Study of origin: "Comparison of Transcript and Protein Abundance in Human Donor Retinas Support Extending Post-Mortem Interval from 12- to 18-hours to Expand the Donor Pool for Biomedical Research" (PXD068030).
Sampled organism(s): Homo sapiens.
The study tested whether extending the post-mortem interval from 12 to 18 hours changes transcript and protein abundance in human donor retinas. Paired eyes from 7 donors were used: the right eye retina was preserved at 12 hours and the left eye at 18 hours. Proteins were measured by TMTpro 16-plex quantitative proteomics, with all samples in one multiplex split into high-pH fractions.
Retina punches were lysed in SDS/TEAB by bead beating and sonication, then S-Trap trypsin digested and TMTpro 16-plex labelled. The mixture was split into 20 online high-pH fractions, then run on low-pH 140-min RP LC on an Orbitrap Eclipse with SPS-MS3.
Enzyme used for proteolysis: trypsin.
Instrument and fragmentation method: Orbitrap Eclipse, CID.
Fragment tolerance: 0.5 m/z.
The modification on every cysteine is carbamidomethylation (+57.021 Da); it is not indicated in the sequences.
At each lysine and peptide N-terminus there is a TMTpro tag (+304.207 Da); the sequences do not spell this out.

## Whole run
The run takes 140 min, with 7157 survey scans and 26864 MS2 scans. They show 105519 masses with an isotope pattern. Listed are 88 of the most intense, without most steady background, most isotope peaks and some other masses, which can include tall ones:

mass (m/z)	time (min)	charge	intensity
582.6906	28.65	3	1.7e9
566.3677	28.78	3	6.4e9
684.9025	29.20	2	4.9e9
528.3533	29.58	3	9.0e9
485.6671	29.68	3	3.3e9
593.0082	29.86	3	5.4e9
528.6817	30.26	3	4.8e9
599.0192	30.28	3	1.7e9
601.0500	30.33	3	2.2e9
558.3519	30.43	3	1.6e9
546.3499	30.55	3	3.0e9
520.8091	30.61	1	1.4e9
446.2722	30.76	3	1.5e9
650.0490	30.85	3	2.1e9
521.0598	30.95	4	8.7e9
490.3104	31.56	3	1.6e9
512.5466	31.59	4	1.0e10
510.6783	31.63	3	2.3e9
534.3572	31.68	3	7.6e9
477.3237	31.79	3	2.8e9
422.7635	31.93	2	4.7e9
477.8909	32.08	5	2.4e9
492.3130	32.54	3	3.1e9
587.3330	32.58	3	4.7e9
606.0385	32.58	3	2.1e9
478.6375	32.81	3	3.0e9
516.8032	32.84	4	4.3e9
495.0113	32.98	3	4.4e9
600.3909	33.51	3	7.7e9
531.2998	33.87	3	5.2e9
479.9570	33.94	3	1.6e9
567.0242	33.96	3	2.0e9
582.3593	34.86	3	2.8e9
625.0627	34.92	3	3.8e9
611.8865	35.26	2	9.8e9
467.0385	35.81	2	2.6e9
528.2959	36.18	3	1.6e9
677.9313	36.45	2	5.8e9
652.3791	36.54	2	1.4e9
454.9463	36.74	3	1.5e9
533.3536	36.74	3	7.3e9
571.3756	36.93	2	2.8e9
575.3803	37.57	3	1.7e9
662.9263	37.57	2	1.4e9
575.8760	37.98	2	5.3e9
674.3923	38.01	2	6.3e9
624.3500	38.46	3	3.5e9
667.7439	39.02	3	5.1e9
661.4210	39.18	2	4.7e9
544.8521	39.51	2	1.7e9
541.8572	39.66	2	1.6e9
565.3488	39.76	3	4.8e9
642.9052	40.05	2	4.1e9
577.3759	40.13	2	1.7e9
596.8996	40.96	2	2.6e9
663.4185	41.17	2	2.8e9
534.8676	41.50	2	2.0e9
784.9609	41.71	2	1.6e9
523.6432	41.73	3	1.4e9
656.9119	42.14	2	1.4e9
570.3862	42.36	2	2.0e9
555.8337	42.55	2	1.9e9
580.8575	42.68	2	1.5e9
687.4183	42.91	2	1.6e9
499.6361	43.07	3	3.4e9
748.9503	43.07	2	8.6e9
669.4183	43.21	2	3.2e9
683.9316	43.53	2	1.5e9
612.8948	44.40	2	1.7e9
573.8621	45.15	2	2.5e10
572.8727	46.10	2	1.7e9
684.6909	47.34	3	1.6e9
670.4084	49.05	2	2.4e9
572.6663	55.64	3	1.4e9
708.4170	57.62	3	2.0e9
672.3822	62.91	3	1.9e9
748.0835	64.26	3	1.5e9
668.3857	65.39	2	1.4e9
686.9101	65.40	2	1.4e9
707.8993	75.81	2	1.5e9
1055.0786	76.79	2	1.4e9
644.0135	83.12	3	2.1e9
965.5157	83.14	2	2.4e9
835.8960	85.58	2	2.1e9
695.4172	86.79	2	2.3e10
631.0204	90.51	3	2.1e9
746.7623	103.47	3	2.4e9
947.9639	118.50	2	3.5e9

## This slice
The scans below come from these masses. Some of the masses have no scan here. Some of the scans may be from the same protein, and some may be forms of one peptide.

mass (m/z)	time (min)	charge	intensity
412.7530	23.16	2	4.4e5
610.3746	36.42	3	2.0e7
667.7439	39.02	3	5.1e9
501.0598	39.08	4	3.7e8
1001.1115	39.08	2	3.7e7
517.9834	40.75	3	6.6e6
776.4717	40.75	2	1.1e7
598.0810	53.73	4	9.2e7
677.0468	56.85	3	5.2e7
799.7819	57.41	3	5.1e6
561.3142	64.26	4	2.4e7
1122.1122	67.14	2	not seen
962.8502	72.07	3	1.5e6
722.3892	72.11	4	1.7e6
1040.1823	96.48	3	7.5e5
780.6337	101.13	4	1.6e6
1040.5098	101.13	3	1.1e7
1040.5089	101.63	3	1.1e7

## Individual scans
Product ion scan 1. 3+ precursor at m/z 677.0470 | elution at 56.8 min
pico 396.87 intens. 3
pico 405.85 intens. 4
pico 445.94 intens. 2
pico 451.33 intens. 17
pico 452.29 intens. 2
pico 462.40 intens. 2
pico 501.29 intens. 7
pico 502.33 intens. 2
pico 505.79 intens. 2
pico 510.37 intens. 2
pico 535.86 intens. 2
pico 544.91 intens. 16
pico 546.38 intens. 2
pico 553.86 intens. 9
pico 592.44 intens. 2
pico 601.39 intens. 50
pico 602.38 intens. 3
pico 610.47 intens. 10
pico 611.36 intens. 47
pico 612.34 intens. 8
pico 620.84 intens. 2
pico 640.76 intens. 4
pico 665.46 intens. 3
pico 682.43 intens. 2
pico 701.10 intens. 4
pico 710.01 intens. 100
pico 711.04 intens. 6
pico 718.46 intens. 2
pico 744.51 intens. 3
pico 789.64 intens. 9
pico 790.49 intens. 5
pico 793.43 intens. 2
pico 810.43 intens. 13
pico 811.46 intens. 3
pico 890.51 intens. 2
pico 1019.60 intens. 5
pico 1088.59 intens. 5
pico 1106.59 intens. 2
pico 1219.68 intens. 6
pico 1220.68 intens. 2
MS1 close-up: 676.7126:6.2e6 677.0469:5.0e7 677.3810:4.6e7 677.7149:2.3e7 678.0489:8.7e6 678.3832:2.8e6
Best hit: QIGSVTESIQACK, probability 50% or QIGSVTESLQACK, probability 50%
I/L variants: identical fragment masses.
Assigned peaks under the best match: 451.33 y1, 611.36 y2, 682.43 y3, 810.43 y4, 405.85 y4++, 546.38 b2, 890.51 b6, 1019.60 b7, 510.37 b7++, 1106.59 b8, 553.86 b8++, 1219.68 b9, 610.47 b9++, 710.01 b11++, 501.29 b7-H2O++, 1088.59 b8-H2O, 544.91 b8-H2O++, 601.39 b9-H2O++, 701.10 b11-H2O++, 452.29 y1 iso1, 612.34 y2 iso1, 811.46 y4 iso1, 1220.68 b9 iso1

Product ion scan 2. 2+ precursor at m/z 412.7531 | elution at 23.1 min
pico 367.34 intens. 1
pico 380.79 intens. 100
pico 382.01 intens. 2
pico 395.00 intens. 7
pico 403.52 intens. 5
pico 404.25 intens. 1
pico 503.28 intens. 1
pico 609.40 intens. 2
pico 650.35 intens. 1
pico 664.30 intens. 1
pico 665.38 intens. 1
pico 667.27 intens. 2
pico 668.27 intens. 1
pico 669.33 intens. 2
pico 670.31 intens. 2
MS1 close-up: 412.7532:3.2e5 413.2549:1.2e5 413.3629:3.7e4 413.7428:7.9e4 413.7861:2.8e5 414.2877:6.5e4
Best hit: unidentified

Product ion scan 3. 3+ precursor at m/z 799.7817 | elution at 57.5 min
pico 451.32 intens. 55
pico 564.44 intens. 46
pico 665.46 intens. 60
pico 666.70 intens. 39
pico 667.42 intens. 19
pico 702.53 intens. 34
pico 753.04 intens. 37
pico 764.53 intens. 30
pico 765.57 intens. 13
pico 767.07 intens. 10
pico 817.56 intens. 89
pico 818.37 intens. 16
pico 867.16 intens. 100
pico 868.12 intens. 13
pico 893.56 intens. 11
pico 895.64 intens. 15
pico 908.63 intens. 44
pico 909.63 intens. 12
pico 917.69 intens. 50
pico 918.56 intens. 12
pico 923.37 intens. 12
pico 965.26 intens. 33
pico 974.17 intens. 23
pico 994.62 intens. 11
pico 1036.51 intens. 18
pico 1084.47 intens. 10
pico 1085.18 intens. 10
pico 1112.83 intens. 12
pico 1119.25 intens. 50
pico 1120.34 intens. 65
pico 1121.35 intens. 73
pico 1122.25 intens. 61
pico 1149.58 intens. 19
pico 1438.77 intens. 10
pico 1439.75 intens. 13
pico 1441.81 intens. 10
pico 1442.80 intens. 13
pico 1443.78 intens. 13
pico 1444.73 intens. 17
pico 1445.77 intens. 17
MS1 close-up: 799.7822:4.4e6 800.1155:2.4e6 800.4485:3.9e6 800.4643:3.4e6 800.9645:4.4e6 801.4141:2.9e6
Best hit: MSRPEAVQEATEVTLK, probability 90%
Assigned peaks: 451.32 y1, 564.44 y2, 665.46 y3, 764.53 y4, 893.56 y5, 994.62 y6, 702.53 b10++, 753.04 b11++, 817.56 b12++, 867.16 b13++, 917.69 b14++, 974.17 b15++, 908.63 b14-H2O++, 965.26 b15-H2O++, 765.57 y4 iso1

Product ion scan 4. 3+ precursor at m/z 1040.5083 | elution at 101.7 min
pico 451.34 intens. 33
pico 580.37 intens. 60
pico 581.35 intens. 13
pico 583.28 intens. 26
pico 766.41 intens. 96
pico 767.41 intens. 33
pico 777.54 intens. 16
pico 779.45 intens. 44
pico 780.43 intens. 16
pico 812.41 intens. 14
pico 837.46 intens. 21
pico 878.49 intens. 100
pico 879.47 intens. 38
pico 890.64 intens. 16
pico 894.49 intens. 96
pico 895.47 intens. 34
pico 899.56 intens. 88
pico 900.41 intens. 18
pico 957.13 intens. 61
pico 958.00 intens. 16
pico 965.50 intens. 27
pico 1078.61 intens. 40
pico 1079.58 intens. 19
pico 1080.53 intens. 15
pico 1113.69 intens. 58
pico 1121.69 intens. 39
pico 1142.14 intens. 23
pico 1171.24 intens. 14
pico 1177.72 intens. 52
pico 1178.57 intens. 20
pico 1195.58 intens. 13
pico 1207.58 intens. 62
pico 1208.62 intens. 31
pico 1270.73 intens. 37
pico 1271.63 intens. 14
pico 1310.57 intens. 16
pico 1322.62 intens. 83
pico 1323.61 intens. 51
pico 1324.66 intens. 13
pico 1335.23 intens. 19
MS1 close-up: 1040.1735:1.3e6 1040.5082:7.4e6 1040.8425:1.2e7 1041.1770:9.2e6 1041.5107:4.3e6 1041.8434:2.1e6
Best hit: DYPVVSIEDPFDQDDWGAWQ[Deamidated]K, probability 99%
Assigned peaks: 451.34 y1, 580.37 y2, 766.41 y3, 837.46 y4, 894.49 y5, 1080.53 y6, 1195.58 y7, 1310.57 y8, 777.54 y10++, 899.56 y12++, 957.13 y13++, 1121.69 y16++, 1171.24 y17++, 583.28 b2, 779.45 b4, 878.49 b5, 965.50 b6, 1078.61 b7, 1207.58 b8, 1322.62 b9, 1113.69 b16++, 1142.14 b17++, 1177.72 b18++, 1270.73 b19++, 1335.23 b20++, 890.64 y12-H2O++, 581.35 y2 iso1, 767.41 y3 iso1, 780.43 b4 iso1, 879.47 b5 iso1, 895.47 y5 iso1, 1079.58 b7 iso1, 1208.62 b8 iso1, 1323.61 b9 iso1

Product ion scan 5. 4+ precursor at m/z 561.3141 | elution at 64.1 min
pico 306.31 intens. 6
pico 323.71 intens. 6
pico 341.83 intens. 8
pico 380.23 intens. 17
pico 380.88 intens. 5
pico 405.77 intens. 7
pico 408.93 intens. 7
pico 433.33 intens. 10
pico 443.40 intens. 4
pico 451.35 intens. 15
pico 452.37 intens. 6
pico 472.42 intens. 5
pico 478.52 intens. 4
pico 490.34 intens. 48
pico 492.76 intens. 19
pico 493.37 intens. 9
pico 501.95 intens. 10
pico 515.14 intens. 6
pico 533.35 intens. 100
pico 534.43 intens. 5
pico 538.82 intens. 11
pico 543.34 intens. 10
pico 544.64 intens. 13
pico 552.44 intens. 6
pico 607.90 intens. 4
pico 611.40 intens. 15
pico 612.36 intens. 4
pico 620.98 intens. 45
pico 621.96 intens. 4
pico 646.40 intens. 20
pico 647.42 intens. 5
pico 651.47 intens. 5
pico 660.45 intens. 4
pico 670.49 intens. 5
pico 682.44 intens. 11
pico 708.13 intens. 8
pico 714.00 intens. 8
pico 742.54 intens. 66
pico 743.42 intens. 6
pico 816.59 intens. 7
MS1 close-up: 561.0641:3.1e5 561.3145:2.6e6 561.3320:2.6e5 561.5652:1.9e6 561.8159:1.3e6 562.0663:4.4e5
Best hit: VNQIGSVTESLQACK, probability 75% or VNQIGSVTESIQACK, probability 25%
I/L variants: identical fragment masses.
Assigned peaks under the best match: 451.35 y1, 611.40 y2, 306.31 y2++, 682.44 y3, 341.83 y3++, 405.77 y4++, 620.98 y8++, 670.49 y9++, 714.00 y10++, 742.54 y11++, 646.40 b3, 380.23 b4++, 501.95 b7++, 552.44 b8++, 660.45 b10++, 433.33 y1-H2O, 492.76 b7-H2O++, 543.34 b8-H2O++, 607.90 b9-H2O++, 651.47 b10-H2O++, 708.13 b11-H2O++, 490.34 a2, 452.37 y1 iso1, 612.36 y2 iso1, 647.42 b3 iso1

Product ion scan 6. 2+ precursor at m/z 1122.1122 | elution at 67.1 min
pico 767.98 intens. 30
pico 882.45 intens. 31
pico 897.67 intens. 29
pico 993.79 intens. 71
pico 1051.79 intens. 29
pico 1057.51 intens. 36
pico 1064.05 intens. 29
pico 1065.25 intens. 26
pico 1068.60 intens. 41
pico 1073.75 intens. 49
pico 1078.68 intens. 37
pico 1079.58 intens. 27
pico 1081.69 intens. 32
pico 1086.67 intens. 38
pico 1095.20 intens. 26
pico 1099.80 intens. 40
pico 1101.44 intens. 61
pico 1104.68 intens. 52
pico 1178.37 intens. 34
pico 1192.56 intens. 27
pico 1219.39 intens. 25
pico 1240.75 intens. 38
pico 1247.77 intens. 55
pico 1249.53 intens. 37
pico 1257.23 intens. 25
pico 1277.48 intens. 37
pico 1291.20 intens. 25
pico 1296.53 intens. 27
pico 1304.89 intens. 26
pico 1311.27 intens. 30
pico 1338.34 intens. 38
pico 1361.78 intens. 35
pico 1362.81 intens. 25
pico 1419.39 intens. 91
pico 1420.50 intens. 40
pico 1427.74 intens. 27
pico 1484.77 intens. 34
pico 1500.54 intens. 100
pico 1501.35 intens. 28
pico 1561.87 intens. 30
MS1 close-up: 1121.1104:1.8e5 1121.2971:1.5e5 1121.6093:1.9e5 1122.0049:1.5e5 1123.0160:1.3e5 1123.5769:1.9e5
Best hit: unassigned

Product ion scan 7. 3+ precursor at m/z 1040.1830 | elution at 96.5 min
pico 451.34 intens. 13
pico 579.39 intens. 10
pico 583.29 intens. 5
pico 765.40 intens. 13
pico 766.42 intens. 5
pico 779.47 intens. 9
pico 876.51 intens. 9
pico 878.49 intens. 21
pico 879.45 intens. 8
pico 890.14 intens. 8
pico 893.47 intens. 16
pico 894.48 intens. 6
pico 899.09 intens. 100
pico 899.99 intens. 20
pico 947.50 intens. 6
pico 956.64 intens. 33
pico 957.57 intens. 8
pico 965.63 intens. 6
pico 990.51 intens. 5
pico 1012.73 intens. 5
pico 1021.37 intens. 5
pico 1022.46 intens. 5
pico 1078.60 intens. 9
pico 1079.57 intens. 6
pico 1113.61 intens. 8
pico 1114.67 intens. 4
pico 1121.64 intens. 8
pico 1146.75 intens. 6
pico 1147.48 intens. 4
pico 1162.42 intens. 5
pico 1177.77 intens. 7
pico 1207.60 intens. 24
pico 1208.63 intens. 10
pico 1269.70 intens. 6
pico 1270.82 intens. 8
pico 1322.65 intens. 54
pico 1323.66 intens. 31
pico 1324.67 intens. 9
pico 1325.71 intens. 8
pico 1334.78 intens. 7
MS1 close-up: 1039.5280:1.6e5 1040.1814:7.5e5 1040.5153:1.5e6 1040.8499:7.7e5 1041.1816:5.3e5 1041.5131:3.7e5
Against scan 4, this peptide measures about 0.98 Da lighter. Recurring here: that scan's b8, b9, b16++, b19++, b20++, y1, y12++ and y13++.
Best hit: DYPVVSIEDPFDQDDWGAWQK, probability 99%
Assigned peaks: 451.34 y1, 579.39 y2, 765.40 y3, 893.47 y5, 899.09 y12++, 956.64 y13++, 583.29 b2, 779.47 b4, 878.49 b5, 965.63 b6, 1078.60 b7, 1207.60 b8, 1322.65 b9, 1113.61 b16++, 1270.82 b19++, 1334.78 b20++, 876.51 y5-NH3, 766.42 y3 iso1, 879.45 b5 iso1, 894.48 y5 iso1, 1208.63 b8 iso1, 1323.66 b9 iso1

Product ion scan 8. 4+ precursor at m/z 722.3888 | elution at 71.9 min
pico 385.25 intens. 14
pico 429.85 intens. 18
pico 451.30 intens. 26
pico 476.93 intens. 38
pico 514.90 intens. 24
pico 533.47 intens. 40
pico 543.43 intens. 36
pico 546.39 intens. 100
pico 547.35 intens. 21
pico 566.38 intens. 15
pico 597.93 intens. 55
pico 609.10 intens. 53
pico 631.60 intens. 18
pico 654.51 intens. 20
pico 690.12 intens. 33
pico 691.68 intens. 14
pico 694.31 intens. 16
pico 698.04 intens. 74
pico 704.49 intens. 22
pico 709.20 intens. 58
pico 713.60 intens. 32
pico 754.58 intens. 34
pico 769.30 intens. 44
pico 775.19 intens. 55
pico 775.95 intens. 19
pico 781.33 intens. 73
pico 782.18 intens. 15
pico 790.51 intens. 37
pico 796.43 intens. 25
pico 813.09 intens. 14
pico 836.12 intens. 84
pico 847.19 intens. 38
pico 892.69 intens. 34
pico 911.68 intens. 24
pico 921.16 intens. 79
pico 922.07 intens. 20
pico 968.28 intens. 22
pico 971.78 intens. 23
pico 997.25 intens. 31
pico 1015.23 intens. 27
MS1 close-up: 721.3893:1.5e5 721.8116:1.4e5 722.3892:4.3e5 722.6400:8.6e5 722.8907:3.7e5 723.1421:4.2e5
Best hit: AAVPSGASTGIYEALELRDN[Deamidated]DK, probability 95%
Assigned peaks: 451.30 y1, 566.38 y2, 796.43 y4, 476.93 y5++, 533.47 y6++, 597.93 y7++, 654.51 y8++, 836.12 y11++, 892.69 y12++, 921.16 y13++, 971.78 y14++, 1015.23 y15++, 546.39 b3, 609.10 b11++, 790.51 b14++, 847.19 b15++, 911.68 b16++, 968.28 b17++, 690.12 y9++ or b12++, 754.58 y10++ or b13++, 781.33 y19+++ or b14-H2O++, 547.35 b3 iso1

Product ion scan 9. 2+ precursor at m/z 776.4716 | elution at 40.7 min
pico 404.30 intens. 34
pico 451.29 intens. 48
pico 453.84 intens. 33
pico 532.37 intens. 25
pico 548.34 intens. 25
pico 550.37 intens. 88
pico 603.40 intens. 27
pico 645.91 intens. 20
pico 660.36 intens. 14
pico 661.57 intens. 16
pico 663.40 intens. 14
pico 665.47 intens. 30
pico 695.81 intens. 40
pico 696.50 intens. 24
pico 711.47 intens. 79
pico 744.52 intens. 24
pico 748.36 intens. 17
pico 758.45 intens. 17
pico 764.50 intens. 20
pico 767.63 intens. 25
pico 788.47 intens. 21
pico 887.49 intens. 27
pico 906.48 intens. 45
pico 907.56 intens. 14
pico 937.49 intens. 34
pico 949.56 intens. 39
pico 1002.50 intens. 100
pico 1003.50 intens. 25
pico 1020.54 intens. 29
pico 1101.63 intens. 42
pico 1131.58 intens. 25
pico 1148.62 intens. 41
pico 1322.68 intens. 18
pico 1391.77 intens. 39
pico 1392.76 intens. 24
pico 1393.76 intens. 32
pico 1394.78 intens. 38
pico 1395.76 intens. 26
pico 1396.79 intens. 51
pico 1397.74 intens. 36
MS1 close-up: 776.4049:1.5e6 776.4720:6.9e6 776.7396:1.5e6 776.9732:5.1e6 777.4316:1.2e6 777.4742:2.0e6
Best hit: VQAGQVDVK, probability 99%
Assigned peaks: 451.29 y1, 550.37 y2, 665.47 y3, 764.50 y4, 949.56 y6, 1020.54 y7, 1148.62 y8, 404.30 b1, 532.37 b2, 603.40 b3, 660.36 b4, 788.47 b5, 887.49 b6, 1002.50 b7, 1101.63 b8, 1131.58 y8-NH3, 767.63 precursor-H2O++, 1003.50 b7 iso1

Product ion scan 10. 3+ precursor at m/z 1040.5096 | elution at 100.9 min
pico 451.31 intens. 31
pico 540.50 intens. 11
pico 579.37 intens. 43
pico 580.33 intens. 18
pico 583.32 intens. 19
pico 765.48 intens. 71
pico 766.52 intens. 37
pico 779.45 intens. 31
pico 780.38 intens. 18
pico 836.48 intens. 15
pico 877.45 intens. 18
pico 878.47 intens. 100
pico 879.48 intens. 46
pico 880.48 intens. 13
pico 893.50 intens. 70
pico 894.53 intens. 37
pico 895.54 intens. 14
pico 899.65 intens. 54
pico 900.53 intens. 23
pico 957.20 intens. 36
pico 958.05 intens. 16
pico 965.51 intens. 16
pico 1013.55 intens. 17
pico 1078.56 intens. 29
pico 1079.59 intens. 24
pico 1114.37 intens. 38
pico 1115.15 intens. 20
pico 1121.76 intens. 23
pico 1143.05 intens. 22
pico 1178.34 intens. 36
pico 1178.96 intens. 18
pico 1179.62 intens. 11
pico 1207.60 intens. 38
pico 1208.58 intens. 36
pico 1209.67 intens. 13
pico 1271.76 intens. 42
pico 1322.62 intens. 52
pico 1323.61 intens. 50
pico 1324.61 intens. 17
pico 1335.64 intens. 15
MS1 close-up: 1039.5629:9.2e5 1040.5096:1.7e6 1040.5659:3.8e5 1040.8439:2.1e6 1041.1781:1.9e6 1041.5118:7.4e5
The same precursor as scan 4. A modification may sit on another residue here, which would move the fragments between the two sites. Recurring here: scan 4's b6, b7, b8, b9, y1, y12++, y13++ and y16++.
Best hit: DYPVVSIEDPFDQ[Deamidated]DDWGAWQK, probability 90%
Assigned peaks: 451.31 y1, 579.37 y2, 765.48 y3, 836.48 y4, 893.50 y5, 1079.59 y6, 540.50 y6++, 899.65 y12++, 957.20 y13++, 1121.76 y16++, 583.32 b2, 779.45 b4, 878.47 b5, 965.51 b6, 1078.56 b7, 1207.60 b8, 1322.62 b9, 1114.37 b16++, 1178.34 b18++, 1179.62 a8, 580.33 y2 iso1, 766.52 y3 iso1, 780.38 b4 iso1, 879.48 b5 iso1, 894.53 y5 iso1, 1323.61 b9 iso1

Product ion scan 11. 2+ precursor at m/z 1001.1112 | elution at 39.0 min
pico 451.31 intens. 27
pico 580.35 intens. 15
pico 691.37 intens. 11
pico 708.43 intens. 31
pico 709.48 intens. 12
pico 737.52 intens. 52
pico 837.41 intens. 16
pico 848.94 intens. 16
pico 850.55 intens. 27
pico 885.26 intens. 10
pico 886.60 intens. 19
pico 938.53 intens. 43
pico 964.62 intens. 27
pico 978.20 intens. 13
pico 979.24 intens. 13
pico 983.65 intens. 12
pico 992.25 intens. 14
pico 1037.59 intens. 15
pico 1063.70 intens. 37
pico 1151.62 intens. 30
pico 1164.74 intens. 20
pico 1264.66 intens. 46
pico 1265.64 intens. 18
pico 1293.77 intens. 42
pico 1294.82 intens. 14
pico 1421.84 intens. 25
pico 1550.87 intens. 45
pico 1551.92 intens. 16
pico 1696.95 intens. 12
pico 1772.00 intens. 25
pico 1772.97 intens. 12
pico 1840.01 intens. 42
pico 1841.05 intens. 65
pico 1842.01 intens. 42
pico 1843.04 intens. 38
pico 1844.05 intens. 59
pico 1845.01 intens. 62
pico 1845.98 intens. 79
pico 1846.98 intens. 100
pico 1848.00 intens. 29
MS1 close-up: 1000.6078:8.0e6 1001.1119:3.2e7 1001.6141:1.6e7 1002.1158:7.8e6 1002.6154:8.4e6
Best hit: KLNVTEQEK, probability 99%
Assigned peaks: 451.31 y1, 580.35 y2, 708.43 y3, 837.41 y4, 938.53 y5, 1037.59 y6, 1151.62 y7, 1264.66 y8, 737.52 b1, 850.55 b2, 964.62 b3, 1063.70 b4, 1164.74 b5, 1293.77 b6, 1421.84 b7, 1550.87 b8, 691.37 y3-NH3, 992.25 precursor-H2O++, 1265.64 y8 iso1, 1294.82 b6 iso1, 1551.92 b8 iso1

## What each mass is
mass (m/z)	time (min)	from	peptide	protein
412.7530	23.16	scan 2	no label	-
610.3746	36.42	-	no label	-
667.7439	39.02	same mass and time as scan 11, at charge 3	KLNVTEQEK	ENO1
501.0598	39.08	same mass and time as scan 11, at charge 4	KLNVTEQEK	ENO1
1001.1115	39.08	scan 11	KLNVTEQEK	ENO1
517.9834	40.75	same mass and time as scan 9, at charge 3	VQAGQVDVK	AHNAK2
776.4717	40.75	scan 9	VQAGQVDVK	AHNAK2
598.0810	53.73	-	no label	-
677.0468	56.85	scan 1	QIGSVTESIQACK (I or L uncertain)	ENO1 (or a close relative)
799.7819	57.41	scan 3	MSRPEAVQEATEVTLK	AHNAK2
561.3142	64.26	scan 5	VNQIGSVTESLQACK (I or L uncertain)	ENO1 (or a close relative)
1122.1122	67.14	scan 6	no label	-
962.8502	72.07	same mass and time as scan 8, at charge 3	AAVPSGASTGIYEALELRDN[Deamidated]DK	ENO1
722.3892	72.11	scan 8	AAVPSGASTGIYEALELRDN[Deamidated]DK	ENO1
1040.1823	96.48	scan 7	DYPVVSIEDPFDQDDWGAWQK	ENO1
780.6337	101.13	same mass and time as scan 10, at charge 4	DYPVVSIEDPFDQ[Deamidated]DDWGAWQK	ENO1
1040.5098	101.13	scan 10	DYPVVSIEDPFDQ[Deamidated]DDWGAWQK	ENO1
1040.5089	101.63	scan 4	DYPVVSIEDPFDQDDWGAWQ[Deamidated]K	ENO1

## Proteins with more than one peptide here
- Scans 1, 4, 5, 7, 8, 10 and 11: 5 peptides of Alpha-enolase (ENO1, P06733). These scans cover residues 33-54, 81-89, 286-306 and 344-358 of its 434 residues. 2 of the peptides could also come from a close relative.
- Scans 3 and 9: 2 peptides of Protein AHNAK2 (AHNAK2, Q8IVF2). These scans cover residues 101-116 and 892-900 of its 5795 residues.